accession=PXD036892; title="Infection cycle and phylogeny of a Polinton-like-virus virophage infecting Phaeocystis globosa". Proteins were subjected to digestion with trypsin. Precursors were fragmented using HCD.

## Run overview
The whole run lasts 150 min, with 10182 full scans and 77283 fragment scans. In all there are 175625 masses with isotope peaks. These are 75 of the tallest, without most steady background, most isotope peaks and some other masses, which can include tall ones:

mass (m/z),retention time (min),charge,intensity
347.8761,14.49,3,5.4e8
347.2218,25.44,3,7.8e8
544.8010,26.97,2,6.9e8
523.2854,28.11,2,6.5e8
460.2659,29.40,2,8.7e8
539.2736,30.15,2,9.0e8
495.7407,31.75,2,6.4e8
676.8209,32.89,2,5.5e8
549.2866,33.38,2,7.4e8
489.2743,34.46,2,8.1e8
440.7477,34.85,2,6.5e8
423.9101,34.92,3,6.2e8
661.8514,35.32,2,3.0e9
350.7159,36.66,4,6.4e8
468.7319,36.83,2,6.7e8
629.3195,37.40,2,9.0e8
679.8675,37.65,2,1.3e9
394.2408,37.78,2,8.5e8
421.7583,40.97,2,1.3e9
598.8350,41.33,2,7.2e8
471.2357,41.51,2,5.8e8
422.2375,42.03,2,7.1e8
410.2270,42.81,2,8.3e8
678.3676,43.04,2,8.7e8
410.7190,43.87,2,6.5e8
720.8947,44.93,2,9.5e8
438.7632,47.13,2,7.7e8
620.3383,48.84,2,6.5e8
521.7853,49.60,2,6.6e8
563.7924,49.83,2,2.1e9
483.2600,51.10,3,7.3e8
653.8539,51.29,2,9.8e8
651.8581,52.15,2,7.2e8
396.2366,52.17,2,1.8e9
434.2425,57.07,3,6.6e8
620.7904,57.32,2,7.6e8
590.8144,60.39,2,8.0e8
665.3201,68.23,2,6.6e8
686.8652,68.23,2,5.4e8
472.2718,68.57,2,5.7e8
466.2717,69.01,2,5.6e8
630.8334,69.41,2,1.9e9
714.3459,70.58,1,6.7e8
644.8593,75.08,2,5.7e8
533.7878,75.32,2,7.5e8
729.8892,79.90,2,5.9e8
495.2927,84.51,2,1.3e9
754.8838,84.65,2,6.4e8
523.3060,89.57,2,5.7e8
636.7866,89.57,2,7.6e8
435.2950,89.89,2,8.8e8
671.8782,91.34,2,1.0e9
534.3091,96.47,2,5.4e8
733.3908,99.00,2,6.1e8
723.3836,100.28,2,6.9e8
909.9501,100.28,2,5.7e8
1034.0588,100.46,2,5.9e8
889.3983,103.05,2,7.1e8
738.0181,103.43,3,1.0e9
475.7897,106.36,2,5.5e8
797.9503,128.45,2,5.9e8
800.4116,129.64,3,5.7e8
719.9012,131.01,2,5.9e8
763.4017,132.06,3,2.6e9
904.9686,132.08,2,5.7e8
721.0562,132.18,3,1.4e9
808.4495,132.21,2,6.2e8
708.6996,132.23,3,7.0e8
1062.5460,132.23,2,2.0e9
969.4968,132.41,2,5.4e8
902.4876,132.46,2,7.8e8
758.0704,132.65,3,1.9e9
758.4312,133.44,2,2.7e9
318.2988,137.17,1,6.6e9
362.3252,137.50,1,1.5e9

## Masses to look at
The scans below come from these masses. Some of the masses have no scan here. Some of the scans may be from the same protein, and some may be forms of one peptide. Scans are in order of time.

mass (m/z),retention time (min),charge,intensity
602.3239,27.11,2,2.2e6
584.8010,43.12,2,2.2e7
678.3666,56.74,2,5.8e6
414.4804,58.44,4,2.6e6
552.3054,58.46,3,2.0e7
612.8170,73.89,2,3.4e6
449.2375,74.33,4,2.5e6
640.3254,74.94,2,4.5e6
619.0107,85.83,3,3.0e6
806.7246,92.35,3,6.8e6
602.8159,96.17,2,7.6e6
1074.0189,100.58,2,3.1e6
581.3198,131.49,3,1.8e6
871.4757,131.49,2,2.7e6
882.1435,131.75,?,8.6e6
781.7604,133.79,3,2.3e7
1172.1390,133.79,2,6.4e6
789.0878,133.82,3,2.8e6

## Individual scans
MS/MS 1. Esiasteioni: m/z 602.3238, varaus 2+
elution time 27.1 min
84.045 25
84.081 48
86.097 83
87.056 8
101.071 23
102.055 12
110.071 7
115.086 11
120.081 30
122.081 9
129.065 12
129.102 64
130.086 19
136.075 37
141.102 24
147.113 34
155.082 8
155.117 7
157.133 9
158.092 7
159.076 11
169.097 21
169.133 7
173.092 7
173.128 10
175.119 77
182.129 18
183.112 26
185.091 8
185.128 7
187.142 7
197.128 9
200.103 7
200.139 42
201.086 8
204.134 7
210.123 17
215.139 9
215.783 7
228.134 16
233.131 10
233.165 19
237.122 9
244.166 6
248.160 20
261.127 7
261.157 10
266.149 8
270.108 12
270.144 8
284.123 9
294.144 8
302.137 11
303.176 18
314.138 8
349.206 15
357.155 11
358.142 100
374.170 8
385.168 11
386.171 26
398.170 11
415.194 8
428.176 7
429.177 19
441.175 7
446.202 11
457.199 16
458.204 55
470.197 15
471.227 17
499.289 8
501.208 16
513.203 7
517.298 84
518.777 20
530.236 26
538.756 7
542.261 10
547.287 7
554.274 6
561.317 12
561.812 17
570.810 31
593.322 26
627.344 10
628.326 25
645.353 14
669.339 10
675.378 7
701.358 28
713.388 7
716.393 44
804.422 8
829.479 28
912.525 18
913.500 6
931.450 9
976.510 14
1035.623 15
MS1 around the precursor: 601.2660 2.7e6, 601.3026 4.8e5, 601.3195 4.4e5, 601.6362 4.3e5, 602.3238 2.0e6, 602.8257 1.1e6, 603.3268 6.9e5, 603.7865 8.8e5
Peak labels: [(147.113, "y1 +K"), (248.160, "y2 +T"), (349.206, "y3 +T"), (517.298, "y5 +PA"), (645.353, "y6 +Q"), (716.393, "y7 +A"), (829.479, "y8 +L"), (976.510, "y9 +M(ox)"), (228.134, "b2 +QV"), (129.102, "y1-H2O"), (130.086, "y1-NH3"), (499.289, "y5-H2O"), (627.344, "y6-H2O"), (628.326, "y6-NH3"), (210.123, "b2-H2O"), (357.155, "b3-H2O"), (358.142, "b3-NH3"), (471.227, "b4-NH3"), (542.261, "b5-NH3"), (669.339, "b6-H2O"), (101.071, "a1"), (200.139, "a2"), (593.322, "p-H2O²⁺"), (270.144, "internal PAT"), (84.045, "imm(Q-NH3)"), (84.081, "imm(K-NH3)"), (86.097, "imm(L/I)")]
What it could be:
#1 QVM(ox)LAQPATTK 0.99
From: NAD(P)-binding domain-containing protein (PANT1444_LOCUS4143, A0A7S0E5F8, Phaeocystis antarctica)

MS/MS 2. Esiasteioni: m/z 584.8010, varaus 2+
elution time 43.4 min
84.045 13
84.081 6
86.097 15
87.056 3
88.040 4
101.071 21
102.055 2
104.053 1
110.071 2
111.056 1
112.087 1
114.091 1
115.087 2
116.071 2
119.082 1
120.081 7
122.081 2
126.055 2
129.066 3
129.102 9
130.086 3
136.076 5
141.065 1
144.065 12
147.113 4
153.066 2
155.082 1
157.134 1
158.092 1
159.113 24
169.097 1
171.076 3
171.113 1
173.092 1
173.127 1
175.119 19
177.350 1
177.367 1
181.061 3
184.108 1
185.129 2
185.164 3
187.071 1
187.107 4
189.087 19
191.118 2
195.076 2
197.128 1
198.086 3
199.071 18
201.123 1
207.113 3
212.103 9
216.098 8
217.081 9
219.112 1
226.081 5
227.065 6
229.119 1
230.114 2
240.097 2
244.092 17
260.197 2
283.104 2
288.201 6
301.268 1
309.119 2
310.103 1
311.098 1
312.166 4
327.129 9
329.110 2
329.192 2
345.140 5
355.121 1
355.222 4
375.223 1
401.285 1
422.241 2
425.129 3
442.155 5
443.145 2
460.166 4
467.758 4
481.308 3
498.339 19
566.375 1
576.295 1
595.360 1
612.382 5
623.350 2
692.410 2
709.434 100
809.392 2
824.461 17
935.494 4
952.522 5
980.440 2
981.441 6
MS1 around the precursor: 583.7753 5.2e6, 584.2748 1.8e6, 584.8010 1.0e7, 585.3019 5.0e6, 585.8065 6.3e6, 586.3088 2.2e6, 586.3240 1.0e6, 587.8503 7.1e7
Peak labels: [(175.119, "y1 +R"), (288.201, "y2 +I"), (401.285, "y3 +L"), (498.339, "y4 +P"), (612.382, "y5 +N"), (709.434, "y6 +P"), (355.222, "y6²⁺"), (824.461, "y7 +D"), (952.522, "y8 +Q"), (217.081, "b2 +DT"), (345.140, "b3 +Q"), (460.166, "b4 +D"), (158.092, "y1-NH3"), (481.308, "y4-NH3"), (595.360, "y5-NH3"), (692.410, "y6-NH3"), (935.494, "y8-NH3"), (467.758, "y8-H2O²⁺"), (199.071, "b2-H2O"), (327.129, "b3-H2O"), (442.155, "b4-H2O"), (88.040, "a1"), (189.087, "a2"), (184.108, "internal PN-CO"), (212.103, "internal PN"), (216.098, "internal QD-CO"), (230.114, "internal TQ"), (244.092, "internal QD"), (422.241, "internal PNPL"), (84.045, "imm(Q-NH3)"), (86.097, "imm(L/I)"), (87.056, "imm(N)"), (101.071, "imm(Q)"), (112.087, "imm(R-NH3)")]
What it could be:
#1 DTQDPNPLIR 0.99
From: Clathrin/coatomer adaptor adaptin-like N-terminal domain-containing protein (PANT1444_LOCUS19258, A0A7S0NE38, Phaeocystis antarctica)

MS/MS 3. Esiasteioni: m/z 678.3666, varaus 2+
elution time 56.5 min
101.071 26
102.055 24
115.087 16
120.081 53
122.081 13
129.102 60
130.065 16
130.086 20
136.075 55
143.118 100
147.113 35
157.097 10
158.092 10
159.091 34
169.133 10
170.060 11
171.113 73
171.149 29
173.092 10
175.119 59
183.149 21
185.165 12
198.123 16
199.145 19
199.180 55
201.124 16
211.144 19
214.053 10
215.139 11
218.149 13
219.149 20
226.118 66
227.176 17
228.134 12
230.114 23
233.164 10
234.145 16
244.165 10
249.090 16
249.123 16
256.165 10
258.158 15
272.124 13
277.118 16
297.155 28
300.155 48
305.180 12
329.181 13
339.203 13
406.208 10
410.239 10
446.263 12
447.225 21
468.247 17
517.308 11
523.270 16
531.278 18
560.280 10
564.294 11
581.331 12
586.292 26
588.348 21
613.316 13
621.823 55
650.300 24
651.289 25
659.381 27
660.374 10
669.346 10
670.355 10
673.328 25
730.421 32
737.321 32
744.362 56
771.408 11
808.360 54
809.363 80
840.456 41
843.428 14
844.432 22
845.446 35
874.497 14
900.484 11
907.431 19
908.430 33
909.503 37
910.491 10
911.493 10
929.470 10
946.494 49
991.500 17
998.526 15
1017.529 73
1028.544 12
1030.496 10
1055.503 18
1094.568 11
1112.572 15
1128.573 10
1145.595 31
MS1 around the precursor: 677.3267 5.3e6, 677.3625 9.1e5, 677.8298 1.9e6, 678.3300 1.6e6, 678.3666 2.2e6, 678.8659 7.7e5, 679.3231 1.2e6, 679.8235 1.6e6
Peak labels: [(147.113, "y1 +K"), (234.145, "y2 +S"), (305.180, "y3 +A"), (468.247, "y4 +Y"), (581.331, "y5 +L"), (909.503, "y9"), (199.145, "b2 +VV"), (447.225, "b4 +TM(ox)"), (129.102, "y1-H2O"), (130.086, "y1-NH3"), (564.294, "y5-NH3"), (339.203, "y6-NH3²⁺"), (171.149, "a2"), (136.075, "imm(Y)")]
What it could be:
#1 VVTM(ox)SGALLYASK 0.90
From: NAD(P)-binding domain-containing protein (PANT1444_LOCUS4143, A0A7S0E5F8, Phaeocystis antarctica)

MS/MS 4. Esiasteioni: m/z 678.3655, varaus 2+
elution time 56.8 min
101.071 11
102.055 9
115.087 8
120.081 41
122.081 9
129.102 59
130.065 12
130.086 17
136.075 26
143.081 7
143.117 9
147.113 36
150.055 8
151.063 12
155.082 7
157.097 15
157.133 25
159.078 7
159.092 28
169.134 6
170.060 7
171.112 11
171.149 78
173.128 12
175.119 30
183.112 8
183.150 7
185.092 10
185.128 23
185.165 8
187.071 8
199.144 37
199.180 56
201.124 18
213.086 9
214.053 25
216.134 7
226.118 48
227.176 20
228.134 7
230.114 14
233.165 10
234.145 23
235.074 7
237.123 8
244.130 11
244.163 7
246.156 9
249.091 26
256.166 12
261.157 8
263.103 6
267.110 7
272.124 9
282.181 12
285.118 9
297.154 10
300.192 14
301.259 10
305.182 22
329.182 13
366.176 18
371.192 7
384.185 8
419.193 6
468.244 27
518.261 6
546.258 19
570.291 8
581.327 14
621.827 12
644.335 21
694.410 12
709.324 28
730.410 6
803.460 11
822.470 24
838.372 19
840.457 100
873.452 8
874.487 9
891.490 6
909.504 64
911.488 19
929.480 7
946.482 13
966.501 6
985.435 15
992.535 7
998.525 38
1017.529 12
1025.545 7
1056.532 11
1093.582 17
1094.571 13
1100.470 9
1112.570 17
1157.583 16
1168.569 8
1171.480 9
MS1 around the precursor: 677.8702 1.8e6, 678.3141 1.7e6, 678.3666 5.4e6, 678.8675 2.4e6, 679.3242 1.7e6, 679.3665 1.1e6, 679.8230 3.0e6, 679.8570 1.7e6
Same precursor as scan 3 and at about the same time. Shared peaks include scan 3's b2, y1, y2, y3, y4, y5 and y9.
Peak labels: [(147.113, "y1 +K"), (234.145, "y2 +S"), (305.182, "y3 +A"), (468.244, "y4 +Y"), (581.327, "y5 +L"), (694.410, "y6 +L"), (822.470, "y8 +GA"), (909.504, "y9 +S"), (1056.532, "y10 +M(ox)"), (1157.583, "y11 +T"), (199.144, "b2 +VV"), (300.192, "b3 +T"), (129.102, "y1-H2O"), (130.086, "y1-NH3"), (216.134, "y2-H2O"), (891.490, "y9-H2O"), (992.535, "y10-CH4SO"), (1093.582, "y11-CH4SO"), (570.291, "y11-H2O²⁺"), (282.181, "b3-H2O"), (171.149, "a2"), (329.182, "internal SGAL"), (136.075, "imm(Y)")]
What it could be:
#1 VVTM(ox)SGALLYASK 0.99
From: NAD(P)-binding domain-containing protein (PANT1444_LOCUS4143, A0A7S0E5F8, Phaeocystis antarctica)

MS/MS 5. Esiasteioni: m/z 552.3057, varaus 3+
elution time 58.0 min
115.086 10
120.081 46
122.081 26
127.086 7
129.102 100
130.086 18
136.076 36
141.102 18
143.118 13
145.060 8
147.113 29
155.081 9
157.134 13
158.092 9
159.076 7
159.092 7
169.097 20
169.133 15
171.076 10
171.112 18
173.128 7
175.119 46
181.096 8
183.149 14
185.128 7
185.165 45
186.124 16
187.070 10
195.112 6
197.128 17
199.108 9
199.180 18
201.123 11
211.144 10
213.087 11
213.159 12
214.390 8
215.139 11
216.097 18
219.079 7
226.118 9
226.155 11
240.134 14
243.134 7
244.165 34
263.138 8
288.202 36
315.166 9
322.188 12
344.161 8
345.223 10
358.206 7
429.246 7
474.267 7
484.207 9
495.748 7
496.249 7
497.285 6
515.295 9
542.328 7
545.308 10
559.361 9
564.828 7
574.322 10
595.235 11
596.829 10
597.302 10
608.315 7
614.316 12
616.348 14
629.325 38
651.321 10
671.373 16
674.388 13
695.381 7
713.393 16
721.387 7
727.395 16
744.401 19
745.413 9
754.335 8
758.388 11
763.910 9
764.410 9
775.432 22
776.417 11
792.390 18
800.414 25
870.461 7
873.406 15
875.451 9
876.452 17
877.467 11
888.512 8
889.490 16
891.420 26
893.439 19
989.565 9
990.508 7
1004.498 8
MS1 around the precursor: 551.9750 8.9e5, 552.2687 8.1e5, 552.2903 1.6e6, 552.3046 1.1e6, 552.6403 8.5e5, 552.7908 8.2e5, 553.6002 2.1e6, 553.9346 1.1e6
Peak labels: [(147.113, "y1 +K"), (244.165, "y2 +P"), (358.206, "y3 +N"), (429.246, "y4 +A"), (542.328, "y5 +L"), (671.373, "y6 +E"), (800.414, "y7 +E"), (763.910, "y14²⁺"), (186.124, "b2 +KG"), (315.166, "b3 +E"), (614.316, "b6 +IGE"), (727.395, "b7 +L"), (129.102, "y1-H2O"), (130.086, "y1-NH3"), (226.155, "y2-H2O"), (169.097, "b2-NH3"), (764.410, "y14²⁺ iso1")]
What it could be:
#1 KGEIGELKEELANPK 0.99
From: Clathrin/coatomer adaptor adaptin-like N-terminal domain-containing protein (PANT1444_LOCUS19258, A0A7S0NE38, Phaeocystis antarctica)

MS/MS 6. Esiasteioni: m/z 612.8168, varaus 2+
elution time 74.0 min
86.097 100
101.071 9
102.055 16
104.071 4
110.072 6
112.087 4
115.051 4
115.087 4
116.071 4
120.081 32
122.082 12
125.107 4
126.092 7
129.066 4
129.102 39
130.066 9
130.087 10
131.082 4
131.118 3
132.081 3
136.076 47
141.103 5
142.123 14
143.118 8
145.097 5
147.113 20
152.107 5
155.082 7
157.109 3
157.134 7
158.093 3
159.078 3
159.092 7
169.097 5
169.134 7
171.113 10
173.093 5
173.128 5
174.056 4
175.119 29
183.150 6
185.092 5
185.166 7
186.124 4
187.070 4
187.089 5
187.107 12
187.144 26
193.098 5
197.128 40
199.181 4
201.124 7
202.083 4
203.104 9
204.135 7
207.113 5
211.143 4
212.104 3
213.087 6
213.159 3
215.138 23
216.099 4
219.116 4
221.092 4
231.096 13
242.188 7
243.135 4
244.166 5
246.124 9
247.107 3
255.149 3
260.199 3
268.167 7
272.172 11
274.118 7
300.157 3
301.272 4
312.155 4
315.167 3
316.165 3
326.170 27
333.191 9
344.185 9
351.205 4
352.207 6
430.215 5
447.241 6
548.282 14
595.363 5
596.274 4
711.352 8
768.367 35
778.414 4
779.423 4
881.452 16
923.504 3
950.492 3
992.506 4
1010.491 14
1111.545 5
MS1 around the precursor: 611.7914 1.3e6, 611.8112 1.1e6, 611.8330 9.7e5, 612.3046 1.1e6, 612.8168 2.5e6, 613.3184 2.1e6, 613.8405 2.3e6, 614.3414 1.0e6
Peak labels: [(147.113, "y1 +K"), (333.191, "y2 +W"), (447.241, "y3 +N"), (548.282, "y4 +T"), (711.352, "y5 +Y"), (768.367, "y6 +G"), (881.452, "y7 +L"), (1010.491, "y8 +E"), (1111.545, "y9 +T"), (215.138, "b2 +LT"), (344.185, "b3 +E"), (129.102, "y1-H2O"), (130.087, "y1-NH3"), (316.165, "y2-NH3"), (197.128, "b2-H2O"), (326.170, "b3-H2O"), (187.144, "a2"), (143.118, "internal LG-CO"), (171.113, "internal LG"), (193.098, "internal GY-CO"), (203.104, "internal TE-CO"), (213.087, "internal TE-H2O"), (216.099, "internal TN"), (221.092, "internal GY"), (231.096, "internal TE"), (243.135, "internal EL"), (300.157, "internal ELG"), (86.097, "imm(L/I)"), (102.055, "imm(E)"), (136.076, "imm(Y)"), (159.092, "imm(W)")]
What it could be:
#1 LTELGYTNWK 0.99
From: NAD(P)-binding domain-containing protein (PANT1444_LOCUS4143, A0A7S0E5F8, Phaeocystis antarctica)

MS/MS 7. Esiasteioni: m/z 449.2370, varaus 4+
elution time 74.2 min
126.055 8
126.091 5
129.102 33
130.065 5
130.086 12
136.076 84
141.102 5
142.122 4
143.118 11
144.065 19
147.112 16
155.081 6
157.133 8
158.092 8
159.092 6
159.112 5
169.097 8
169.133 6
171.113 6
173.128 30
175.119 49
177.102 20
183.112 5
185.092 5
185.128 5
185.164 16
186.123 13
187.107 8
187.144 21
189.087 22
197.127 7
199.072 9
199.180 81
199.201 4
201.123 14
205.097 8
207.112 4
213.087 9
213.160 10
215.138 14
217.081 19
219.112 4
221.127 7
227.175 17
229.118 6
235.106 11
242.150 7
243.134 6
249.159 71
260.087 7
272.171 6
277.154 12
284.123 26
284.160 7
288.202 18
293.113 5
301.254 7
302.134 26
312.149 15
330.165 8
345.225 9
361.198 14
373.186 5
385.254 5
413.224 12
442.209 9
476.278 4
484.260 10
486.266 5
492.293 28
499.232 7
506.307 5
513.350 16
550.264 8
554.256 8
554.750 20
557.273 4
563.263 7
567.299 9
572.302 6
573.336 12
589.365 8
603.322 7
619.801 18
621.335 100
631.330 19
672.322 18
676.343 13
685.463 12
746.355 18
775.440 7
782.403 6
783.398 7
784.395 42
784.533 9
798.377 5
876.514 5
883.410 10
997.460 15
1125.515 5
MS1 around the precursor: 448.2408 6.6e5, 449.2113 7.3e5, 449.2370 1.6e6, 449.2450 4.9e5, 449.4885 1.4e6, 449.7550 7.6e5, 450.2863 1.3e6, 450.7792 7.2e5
Peak labels: [(175.119, "y1 +R"), (413.224, "y3 +TH"), (484.260, "y4 +A"), (631.330, "y5 +F"), (746.355, "y6 +D"), (883.410, "y7 +H"), (442.209, "y7²⁺"), (997.460, "y8 +N"), (499.232, "y8²⁺"), (1125.515, "y9 +Q"), (563.263, "y9²⁺"), (619.801, "y10²⁺ +I"), (676.343, "y11²⁺ +L"), (784.395, "y13²⁺ +DT"), (227.175, "b2 +LI"), (158.092, "y1-NH3"), (554.256, "y9-H2O²⁺"), (554.750, "y9-NH3²⁺"), (199.180, "a2"), (330.165, "internal IDT")]
What it could be:
#1 LIDTLIQNHDFATHR 0.99
From: Uncharacterized protein (PANT1444_LOCUS17353, A0A7S0HWH5, Phaeocystis antarctica)

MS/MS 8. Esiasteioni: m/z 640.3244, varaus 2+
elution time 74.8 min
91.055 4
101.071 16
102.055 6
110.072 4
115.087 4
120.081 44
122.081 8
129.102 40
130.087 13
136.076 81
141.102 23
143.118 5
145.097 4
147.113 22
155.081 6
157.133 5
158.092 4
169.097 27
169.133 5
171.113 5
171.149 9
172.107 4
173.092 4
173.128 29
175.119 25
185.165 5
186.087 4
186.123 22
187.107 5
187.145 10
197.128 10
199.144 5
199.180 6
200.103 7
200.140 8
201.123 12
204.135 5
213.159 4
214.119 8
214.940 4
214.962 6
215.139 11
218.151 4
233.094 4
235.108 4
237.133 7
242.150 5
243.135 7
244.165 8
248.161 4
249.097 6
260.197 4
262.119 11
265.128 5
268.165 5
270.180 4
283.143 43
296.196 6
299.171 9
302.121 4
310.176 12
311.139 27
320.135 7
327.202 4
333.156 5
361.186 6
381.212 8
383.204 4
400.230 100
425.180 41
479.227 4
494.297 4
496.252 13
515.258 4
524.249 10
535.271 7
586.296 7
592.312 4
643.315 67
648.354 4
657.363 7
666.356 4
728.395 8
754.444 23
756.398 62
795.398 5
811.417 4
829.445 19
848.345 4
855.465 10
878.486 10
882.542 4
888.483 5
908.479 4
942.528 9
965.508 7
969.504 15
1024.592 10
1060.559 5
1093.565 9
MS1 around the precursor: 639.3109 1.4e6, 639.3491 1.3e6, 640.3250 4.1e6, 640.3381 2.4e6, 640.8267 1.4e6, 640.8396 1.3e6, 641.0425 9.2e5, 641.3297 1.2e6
Peak labels: [(175.119, "y1 +R"), (400.230, "y4 +PAG"), (515.258, "y5 +D"), (586.296, "y6 +A"), (643.315, "y7 +G"), (756.398, "y8 +I"), (855.465, "y9 +V"), (969.504, "y10 +N"), (311.139, "b2 +YF"), (425.180, "b3 +N"), (524.249, "b4 +V"), (158.092, "y1-NH3"), (383.204, "y4-NH3"), (283.143, "a2"), (496.252, "a4"), (141.102, "internal PA-CO"), (143.118, "internal IG-CO"), (169.097, "internal PA"), (171.113, "internal IG"), (185.165, "internal VI-CO"), (186.123, "internal NV-CO"), (213.159, "internal VI"), (214.119, "internal NV"), (242.150, "internal IGA"), (262.119, "internal FN"), (270.180, "internal VIG"), (327.202, "internal NVI"), (361.186, "internal FNV"), (120.081, "imm(F)"), (136.076, "imm(Y)")]
What it could be:
#1 YFNVIGADPAGR 0.99
From: NAD(P)-binding domain-containing protein (PANT1444_LOCUS4143, A0A7S0E5F8, Phaeocystis antarctica)

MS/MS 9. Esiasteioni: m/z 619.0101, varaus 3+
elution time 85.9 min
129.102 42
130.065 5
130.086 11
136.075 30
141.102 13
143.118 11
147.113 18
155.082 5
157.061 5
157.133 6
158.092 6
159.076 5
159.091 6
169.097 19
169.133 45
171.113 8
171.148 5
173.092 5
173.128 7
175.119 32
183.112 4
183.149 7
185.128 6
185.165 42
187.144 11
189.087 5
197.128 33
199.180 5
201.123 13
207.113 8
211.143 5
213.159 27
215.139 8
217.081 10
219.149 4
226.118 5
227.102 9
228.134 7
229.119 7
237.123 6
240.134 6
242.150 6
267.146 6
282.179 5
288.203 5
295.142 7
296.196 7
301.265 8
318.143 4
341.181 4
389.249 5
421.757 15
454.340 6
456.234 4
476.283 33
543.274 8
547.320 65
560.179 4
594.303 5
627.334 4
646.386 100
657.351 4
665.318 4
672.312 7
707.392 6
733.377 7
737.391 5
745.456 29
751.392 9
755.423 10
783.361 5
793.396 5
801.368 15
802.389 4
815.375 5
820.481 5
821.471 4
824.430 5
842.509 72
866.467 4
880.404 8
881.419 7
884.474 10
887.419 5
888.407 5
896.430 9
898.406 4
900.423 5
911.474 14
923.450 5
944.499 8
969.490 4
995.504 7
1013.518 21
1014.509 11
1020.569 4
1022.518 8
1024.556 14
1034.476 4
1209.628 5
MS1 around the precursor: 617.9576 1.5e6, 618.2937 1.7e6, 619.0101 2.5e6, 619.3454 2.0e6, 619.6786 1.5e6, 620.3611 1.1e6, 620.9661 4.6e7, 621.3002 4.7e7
Peak labels: -
What it could be: unidentified

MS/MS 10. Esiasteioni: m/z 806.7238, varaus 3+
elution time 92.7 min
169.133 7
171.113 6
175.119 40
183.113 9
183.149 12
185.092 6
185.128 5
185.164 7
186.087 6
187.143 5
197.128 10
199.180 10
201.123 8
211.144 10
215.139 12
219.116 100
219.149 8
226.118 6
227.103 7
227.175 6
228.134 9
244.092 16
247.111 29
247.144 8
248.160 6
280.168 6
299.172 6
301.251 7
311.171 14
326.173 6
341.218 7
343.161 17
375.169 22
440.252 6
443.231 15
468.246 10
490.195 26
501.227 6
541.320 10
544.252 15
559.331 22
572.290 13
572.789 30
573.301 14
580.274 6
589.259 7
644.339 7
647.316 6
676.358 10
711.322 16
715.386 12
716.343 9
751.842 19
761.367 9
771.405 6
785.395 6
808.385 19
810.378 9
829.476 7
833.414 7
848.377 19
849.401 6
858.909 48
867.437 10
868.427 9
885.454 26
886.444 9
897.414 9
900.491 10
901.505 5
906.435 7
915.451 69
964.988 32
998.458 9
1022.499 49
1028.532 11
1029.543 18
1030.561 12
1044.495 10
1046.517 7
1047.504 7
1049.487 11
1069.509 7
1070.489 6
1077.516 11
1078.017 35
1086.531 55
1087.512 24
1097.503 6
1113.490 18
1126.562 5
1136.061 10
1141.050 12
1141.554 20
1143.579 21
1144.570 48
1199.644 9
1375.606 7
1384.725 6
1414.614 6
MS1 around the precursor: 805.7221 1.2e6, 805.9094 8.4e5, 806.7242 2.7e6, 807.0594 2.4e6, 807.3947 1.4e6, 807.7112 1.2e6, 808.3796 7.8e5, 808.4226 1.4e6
Peak labels: [(175.119, "y1 +R"), (559.331, "y4 +LRD"), (280.168, "y4²⁺"), (771.405, "y6 +PD"), (885.454, "y7 +N"), (443.231, "y7²⁺"), (1087.512, "y9 +SD"), (544.252, "y9²⁺"), (751.842, "y13²⁺"), (808.385, "y14²⁺ +L"), (858.909, "y15²⁺ +T"), (915.451, "y16²⁺ +L"), (964.988, "y17²⁺ +V"), (1022.499, "y18²⁺ +D"), (1086.531, "y19²⁺ +Q"), (1136.061, "y20²⁺ +V"), (247.111, "b2 +M(ox)V"), (375.169, "b3 +Q"), (490.195, "b4 +D"), (589.259, "b5 +V"), (541.320, "y4-H2O"), (867.437, "y7-H2O"), (868.427, "y7-NH3"), (1069.509, "y9-H2O"), (1070.489, "y9-NH3"), (1414.614, "y12-NH3"), (906.435, "y16-H2O²⁺"), (1077.516, "y19-H2O²⁺"), (1078.017, "y19-NH3²⁺"), (183.113, "b2-CH4SO"), (311.171, "b3-CH4SO"), (785.395, "b7-H2O"), (219.116, "a2"), (185.128, "internal LA"), (187.143, "internal LT-CO"), (197.128, "internal LT-H2O"), (215.139, "internal LT"), (228.134, "internal VQ"), (244.092, "internal QD"), (326.173, "internal PDL"), (343.161, "internal VQD")]
What it could be:
#1 M(ox)VQDVLTLATQDSDNPDLRDR 0.99
From: Clathrin/coatomer adaptor adaptin-like N-terminal domain-containing protein (PANT1444_LOCUS19258, A0A7S0NE38, Phaeocystis antarctica)

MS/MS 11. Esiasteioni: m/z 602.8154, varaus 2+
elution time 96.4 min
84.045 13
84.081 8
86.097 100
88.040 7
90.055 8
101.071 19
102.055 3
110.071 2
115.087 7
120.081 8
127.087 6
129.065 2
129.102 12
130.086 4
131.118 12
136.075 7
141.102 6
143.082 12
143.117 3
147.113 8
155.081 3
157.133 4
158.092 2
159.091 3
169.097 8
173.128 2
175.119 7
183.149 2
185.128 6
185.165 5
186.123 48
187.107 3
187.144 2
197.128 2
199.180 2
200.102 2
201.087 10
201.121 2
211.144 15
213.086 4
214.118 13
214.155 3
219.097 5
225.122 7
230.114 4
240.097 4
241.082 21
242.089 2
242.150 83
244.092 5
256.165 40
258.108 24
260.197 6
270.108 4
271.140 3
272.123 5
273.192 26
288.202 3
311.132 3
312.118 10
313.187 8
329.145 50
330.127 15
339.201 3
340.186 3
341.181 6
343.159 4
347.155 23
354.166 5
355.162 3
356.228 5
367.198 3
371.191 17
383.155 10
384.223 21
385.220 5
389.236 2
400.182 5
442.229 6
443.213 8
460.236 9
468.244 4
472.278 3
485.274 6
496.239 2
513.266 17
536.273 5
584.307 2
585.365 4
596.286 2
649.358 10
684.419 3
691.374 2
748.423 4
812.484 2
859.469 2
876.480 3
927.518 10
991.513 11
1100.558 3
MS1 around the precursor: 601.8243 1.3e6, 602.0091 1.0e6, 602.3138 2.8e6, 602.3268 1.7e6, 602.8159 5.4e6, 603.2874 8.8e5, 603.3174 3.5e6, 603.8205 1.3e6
Peak labels: [(147.113, "y1 +K"), (260.197, "y2 +L"), (389.236, "y3 +E"), (536.273, "y4 +M(ox)"), (649.358, "y5 +L"), (748.423, "y6 +V"), (876.480, "y7 +Q"), (991.513, "y8 +D"), (214.118, "b2 +NV"), (329.145, "b3 +D"), (129.102, "y1-H2O"), (130.086, "y1-NH3"), (472.278, "y4-CH4SO"), (812.484, "y7-CH4SO"), (859.469, "y7-NH3"), (927.518, "y8-CH4SO"), (311.132, "b3-H2O"), (312.118, "b3-NH3"), (186.123, "a2"), (343.159, "internal VDQ"), (442.229, "internal VDQV"), (84.045, "imm(E-H2O)"), (84.081, "imm(K-NH3)"), (86.097, "imm(L/I)"), (88.040, "imm(D)"), (101.071, "imm(Q)"), (102.055, "imm(E)")]
What it could be:
#1 NVDQVLM(ox)ELK 0.99
From: Clathrin/coatomer adaptor adaptin-like N-terminal domain-containing protein (PANT1444_LOCUS19258, A0A7S0NE38, Phaeocystis antarctica)

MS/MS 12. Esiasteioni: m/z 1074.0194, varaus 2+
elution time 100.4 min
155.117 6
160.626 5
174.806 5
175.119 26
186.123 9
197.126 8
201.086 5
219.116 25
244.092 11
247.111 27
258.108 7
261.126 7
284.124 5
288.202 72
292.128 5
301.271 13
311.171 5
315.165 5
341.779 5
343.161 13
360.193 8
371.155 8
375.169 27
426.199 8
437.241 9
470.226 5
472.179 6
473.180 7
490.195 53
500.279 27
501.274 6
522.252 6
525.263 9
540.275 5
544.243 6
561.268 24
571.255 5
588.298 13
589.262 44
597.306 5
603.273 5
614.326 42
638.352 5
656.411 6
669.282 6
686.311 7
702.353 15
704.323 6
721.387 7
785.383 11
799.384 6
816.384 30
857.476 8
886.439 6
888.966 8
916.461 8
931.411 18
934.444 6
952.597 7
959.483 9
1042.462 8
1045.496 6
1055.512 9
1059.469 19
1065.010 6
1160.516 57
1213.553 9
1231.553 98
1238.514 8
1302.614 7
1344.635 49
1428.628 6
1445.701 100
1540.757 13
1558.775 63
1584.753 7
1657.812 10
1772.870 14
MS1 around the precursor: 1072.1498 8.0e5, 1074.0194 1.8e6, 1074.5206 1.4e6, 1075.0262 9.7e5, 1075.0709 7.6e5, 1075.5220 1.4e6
Relative to scan 10, this peptide measures about 271.13 Da lighter. Shared peaks include scan 10's b2, b3, b4, b5 and y1. Moved by the same mass: that scan's y4 to 288.202 (y2 here), y6 to 500.279 (y4 here), y7 to 614.326 (y5 here), y9 to 816.384 (y7 here).
Peak labels: [(175.119, "y1 +R"), (288.202, "y2 +L"), (500.279, "y4 +PD"), (614.326, "y5 +N"), (816.384, "y7 +SD"), (931.411, "y8 +D"), (1059.469, "y9 +Q"), (1160.516, "y10 +T"), (1231.553, "y11 +A"), (1344.635, "y12 +L"), (1445.701, "y13 +T"), (1558.775, "y14 +L"), (1772.870, "y16 +DV"), (247.111, "b2 +M(ox)V"), (375.169, "b3 +Q"), (490.195, "b4 +D"), (589.262, "b5 +V"), (702.353, "b6 +L"), (597.306, "y5-NH3"), (1213.553, "y11-H2O"), (1540.757, "y14-H2O"), (311.171, "b3-CH4SO"), (426.199, "b4-CH4SO"), (472.179, "b4-H2O"), (525.263, "b5-CH4SO"), (571.255, "b5-H2O"), (638.352, "b6-CH4SO"), (785.383, "b7-H2O"), (219.116, "a2"), (561.268, "a5"), (1065.010, "p-H2O²⁺"), (244.092, "internal QD"), (343.161, "internal VQD")]
What it could be:
#1 M(ox)VQDVLTLATQDSDNPDLR 0.99
From: Clathrin/coatomer adaptor adaptin-like N-terminal domain-containing protein (PANT1444_LOCUS19258, A0A7S0NE38, Phaeocystis antarctica)

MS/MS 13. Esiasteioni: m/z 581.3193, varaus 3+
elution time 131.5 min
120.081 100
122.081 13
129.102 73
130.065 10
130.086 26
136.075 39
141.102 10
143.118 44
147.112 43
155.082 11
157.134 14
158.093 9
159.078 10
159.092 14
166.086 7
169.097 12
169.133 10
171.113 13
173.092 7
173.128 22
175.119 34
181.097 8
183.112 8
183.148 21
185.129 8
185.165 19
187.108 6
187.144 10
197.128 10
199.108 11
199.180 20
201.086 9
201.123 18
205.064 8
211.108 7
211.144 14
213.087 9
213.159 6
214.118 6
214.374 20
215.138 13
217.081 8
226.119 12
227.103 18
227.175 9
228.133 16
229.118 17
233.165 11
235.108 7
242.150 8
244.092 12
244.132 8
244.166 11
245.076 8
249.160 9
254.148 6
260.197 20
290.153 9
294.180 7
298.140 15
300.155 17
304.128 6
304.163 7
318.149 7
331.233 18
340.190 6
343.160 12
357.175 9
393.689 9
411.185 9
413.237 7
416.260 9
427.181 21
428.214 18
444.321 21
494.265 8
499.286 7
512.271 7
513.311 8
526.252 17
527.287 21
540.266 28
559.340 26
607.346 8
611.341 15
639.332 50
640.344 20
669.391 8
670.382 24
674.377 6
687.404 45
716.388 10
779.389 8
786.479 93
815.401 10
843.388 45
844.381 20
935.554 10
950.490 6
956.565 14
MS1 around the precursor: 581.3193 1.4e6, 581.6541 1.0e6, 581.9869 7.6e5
Peak labels: [(147.112, "y1 +K"), (260.197, "y2 +I"), (331.233, "y3 +A"), (444.321, "y4 +L"), (559.340, "y5 +D"), (687.404, "y6 +Q"), (786.479, "y7 +V"), (956.565, "y9 +GI"), (211.144, "b2 +LP"), (340.190, "b3 +E"), (540.266, "b5 +AE"), (639.332, "b6 +V"), (843.388, "b8 +M(ox)G"), (129.102, "y1-H2O"), (130.086, "y1-NH3"), (669.391, "y6-H2O"), (670.382, "y6-NH3"), (779.389, "b8-CH4SO"), (183.148, "a2"), (512.271, "a5"), (611.341, "a6"), (298.140, "internal PEA"), (300.155, "internal AEV"), (318.149, "internal M(ox)GI"), (343.160, "internal VQD"), (357.175, "internal QDL"), (413.237, "internal DLAI"), (427.181, "internal PEAE"), (428.214, "internal QDLA"), (526.252, "internal PEAEV")]
What it could be:
#1 LPEAEVM(ox)GIVQDLAIK 0.99
From: NAD(P)-binding domain-containing protein (PANT1444_LOCUS4143, A0A7S0E5F8, Phaeocystis antarctica)

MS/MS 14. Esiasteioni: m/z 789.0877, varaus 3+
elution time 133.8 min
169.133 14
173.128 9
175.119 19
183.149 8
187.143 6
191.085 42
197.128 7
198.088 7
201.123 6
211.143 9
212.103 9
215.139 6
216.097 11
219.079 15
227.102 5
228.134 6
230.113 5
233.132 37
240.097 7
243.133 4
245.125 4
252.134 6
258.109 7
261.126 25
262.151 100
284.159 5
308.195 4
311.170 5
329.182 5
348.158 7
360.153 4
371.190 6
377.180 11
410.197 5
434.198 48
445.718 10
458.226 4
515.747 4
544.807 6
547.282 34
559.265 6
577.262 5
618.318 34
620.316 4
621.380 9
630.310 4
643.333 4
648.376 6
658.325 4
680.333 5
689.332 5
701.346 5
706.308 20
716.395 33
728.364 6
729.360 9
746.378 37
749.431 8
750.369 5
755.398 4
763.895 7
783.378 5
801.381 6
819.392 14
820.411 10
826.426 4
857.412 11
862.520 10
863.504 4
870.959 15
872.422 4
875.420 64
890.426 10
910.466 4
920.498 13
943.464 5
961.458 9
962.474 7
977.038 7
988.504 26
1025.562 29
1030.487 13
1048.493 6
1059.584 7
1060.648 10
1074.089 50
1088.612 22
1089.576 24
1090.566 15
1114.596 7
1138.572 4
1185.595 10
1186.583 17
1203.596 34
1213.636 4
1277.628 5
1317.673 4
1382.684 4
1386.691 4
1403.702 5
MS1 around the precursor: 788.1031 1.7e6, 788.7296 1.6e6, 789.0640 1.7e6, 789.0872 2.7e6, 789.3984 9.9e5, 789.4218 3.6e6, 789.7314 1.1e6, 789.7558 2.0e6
Peak labels: [(175.119, "y1 +R"), (621.380, "y5"), (749.431, "y6 +Q"), (862.520, "y7 +I"), (1088.612, "y9 +PE"), (544.807, "y9²⁺"), (620.316, "y10²⁺ +E(na)"), (763.895, "y13²⁺ +LSS"), (870.959, "y15²⁺ +TL"), (920.498, "y16²⁺ +V"), (977.038, "y17²⁺ +L"), (1025.562, "y18²⁺ +P"), (1074.089, "y19²⁺ +P"), (716.395, "y19³⁺"), (219.079, "b2 +M(ox)A"), (1277.628, "b12"), (252.134, "b3-CH4SO"), (1213.636, "b12-CH4SO"), (191.085, "a2"), (308.195, "internal PPL"), (371.190, "internal EIQ")]
What it could be:
#1 M(ox)APPLVTLLSSEPEIQYVALR + a sodium ion in place of a proton (+21.982 Da) (site open) 0.90
From: Clathrin/coatomer adaptor adaptin-like N-terminal domain-containing protein (PANT1444_LOCUS19258, A0A7S0NE38, Phaeocystis antarctica)

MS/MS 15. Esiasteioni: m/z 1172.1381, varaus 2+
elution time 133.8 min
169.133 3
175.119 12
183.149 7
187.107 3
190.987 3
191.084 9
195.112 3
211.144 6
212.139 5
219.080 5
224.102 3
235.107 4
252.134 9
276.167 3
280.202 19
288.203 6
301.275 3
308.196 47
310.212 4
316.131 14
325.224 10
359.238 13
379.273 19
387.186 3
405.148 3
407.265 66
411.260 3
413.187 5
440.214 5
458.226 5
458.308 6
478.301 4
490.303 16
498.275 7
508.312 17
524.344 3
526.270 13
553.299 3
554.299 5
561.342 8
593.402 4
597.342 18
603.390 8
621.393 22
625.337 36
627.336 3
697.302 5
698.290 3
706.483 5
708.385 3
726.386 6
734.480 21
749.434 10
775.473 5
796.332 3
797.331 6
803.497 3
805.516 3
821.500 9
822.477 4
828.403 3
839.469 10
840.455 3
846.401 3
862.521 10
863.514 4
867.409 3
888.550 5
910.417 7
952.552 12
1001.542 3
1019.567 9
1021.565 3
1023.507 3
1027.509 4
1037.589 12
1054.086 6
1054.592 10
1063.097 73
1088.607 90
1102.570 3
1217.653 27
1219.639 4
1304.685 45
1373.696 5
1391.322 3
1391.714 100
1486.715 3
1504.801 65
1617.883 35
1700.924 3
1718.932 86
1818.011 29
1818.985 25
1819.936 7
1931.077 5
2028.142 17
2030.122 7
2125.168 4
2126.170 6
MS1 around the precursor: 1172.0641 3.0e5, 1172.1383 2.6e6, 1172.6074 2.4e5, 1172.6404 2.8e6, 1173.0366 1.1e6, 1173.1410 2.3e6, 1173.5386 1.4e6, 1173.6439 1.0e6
Relative to scan 14, the neutral mass is about 21.98 Da lighter. Recurring here: that scan's b2, y1, y6, y7 and y9. Moved by the same mass, divided by the ion's charge: scan 14's y19²⁺ to 1063.097.
Peak labels: [(175.119, "y1 +R"), (288.203, "y2 +L"), (359.238, "y3 +A"), (458.308, "y4 +V"), (749.434, "y6 +QY"), (862.521, "y7 +I"), (1088.607, "y9 +PE"), (1217.653, "y10 +E"), (1304.685, "y11 +S"), (1391.714, "y12 +S"), (1504.801, "y13 +L"), (1617.883, "y14 +L"), (1718.932, "y15 +T"), (1818.011, "y16 +V"), (1931.077, "y17 +L"), (2028.142, "y18 +P"), (1063.097, "y19²⁺ +P"), (219.080, "b2 +M(ox)A"), (316.131, "b3 +P"), (413.187, "b4 +P"), (526.270, "b5 +L"), (625.337, "b6 +V"), (726.386, "b7 +T"), (839.469, "b8 +L"), (952.552, "b9 +L"), (1373.696, "y12-H2O"), (1700.924, "y15-H2O"), (1054.086, "y19-H2O²⁺"), (1054.592, "y19-NH3²⁺"), (252.134, "b3-CH4SO"), (561.342, "b6-CH4SO"), (775.473, "b8-CH4SO"), (888.550, "b9-CH4SO"), (191.084, "a2"), (498.275, "a5"), (597.342, "a6"), (183.149, "internal PL-CO"), (195.112, "internal PP"), (211.144, "internal PL"), (308.196, "internal PPL"), (310.212, "internal PLV"), (407.265, "internal PPLV"), (411.260, "internal PLVT"), (508.312, "internal PPLVT"), (524.344, "internal PLVTL"), (621.393, "internal PPLVTL")]
What it could be:
#1 M(ox)APPLVTLLSSEPEIQYVALR 0.99
From: Clathrin/coatomer adaptor adaptin-like N-terminal domain-containing protein (PANT1444_LOCUS19258, A0A7S0NE38, Phaeocystis antarctica)

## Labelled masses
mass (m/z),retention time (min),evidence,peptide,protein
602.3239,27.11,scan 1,QVM(ox)LAQPATTK,NAD(P)-binding domain-containing protein (A0A7S0E5F8)
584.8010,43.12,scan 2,DTQDPNPLIR,Clathrin/coatomer adaptor adaptin-like N-terminal domain-containing protein (A0A7S0NE38)
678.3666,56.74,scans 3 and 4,VVTM(ox)SGALLYASK,NAD(P)-binding domain-containing protein (A0A7S0E5F8)
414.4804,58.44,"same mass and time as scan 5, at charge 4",KGEIGELKEELANPK,Clathrin/coatomer adaptor adaptin-like N-terminal domain-containing protein (A0A7S0NE38)
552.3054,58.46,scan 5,KGEIGELKEELANPK,Clathrin/coatomer adaptor adaptin-like N-terminal domain-containing protein (A0A7S0NE38)
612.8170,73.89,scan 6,LTELGYTNWK,NAD(P)-binding domain-containing protein (A0A7S0E5F8)
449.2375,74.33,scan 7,LIDTLIQNHDFATHR,Uncharacterized protein (A0A7S0HWH5)
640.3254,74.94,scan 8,YFNVIGADPAGR,NAD(P)-binding domain-containing protein (A0A7S0E5F8)
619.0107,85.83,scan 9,unassigned,-
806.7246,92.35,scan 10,M(ox)VQDVLTLATQDSDNPDLRDR,Clathrin/coatomer adaptor adaptin-like N-terminal domain-containing protein (A0A7S0NE38)
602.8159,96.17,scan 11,NVDQVLM(ox)ELK,Clathrin/coatomer adaptor adaptin-like N-terminal domain-containing protein (A0A7S0NE38)
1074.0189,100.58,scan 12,M(ox)VQDVLTLATQDSDNPDLR,Clathrin/coatomer adaptor adaptin-like N-terminal domain-containing protein (A0A7S0NE38)
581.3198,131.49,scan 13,LPEAEVM(ox)GIVQDLAIK,NAD(P)-binding domain-containing protein (A0A7S0E5F8)
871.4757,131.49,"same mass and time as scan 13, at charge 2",LPEAEVM(ox)GIVQDLAIK,NAD(P)-binding domain-containing protein (A0A7S0E5F8)
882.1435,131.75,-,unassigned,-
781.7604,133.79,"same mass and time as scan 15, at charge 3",M(ox)APPLVTLLSSEPEIQYVALR,Clathrin/coatomer adaptor adaptin-like N-terminal domain-containing protein (A0A7S0NE38)
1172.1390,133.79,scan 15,M(ox)APPLVTLLSSEPEIQYVALR,Clathrin/coatomer adaptor adaptin-like N-terminal domain-containing protein (A0A7S0NE38)
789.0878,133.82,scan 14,M(ox)APPLVTLLSSEPEIQYVALR with a sodium ion in place of a proton (+21.982 Da); the site is not settled,Clathrin/coatomer adaptor adaptin-like N-terminal domain-containing protein (A0A7S0NE38)

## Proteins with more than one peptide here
- Scans 1, 3, 4, 6, 8 and 13: 5 peptides of NAD(P)-binding domain-containing protein (PANT1444_LOCUS4143, A0A7S0E5F8, Phaeocystis antarctica). These scans cover residues 267-278, 486-495, 572-587, 1016-1026 and 1157-1169 of its 1229 residues.
- Scans 2, 5, 10, 11, 12, 14 and 15: 6 peptides of Clathrin/coatomer adaptor adaptin-like N-terminal domain-containing protein (PANT1444_LOCUS19258, A0A7S0NE38, Phaeocystis antarctica). These scans cover residues 46-60, 128-137, 318-338, 384-393 and 536-556 of its 700 residues.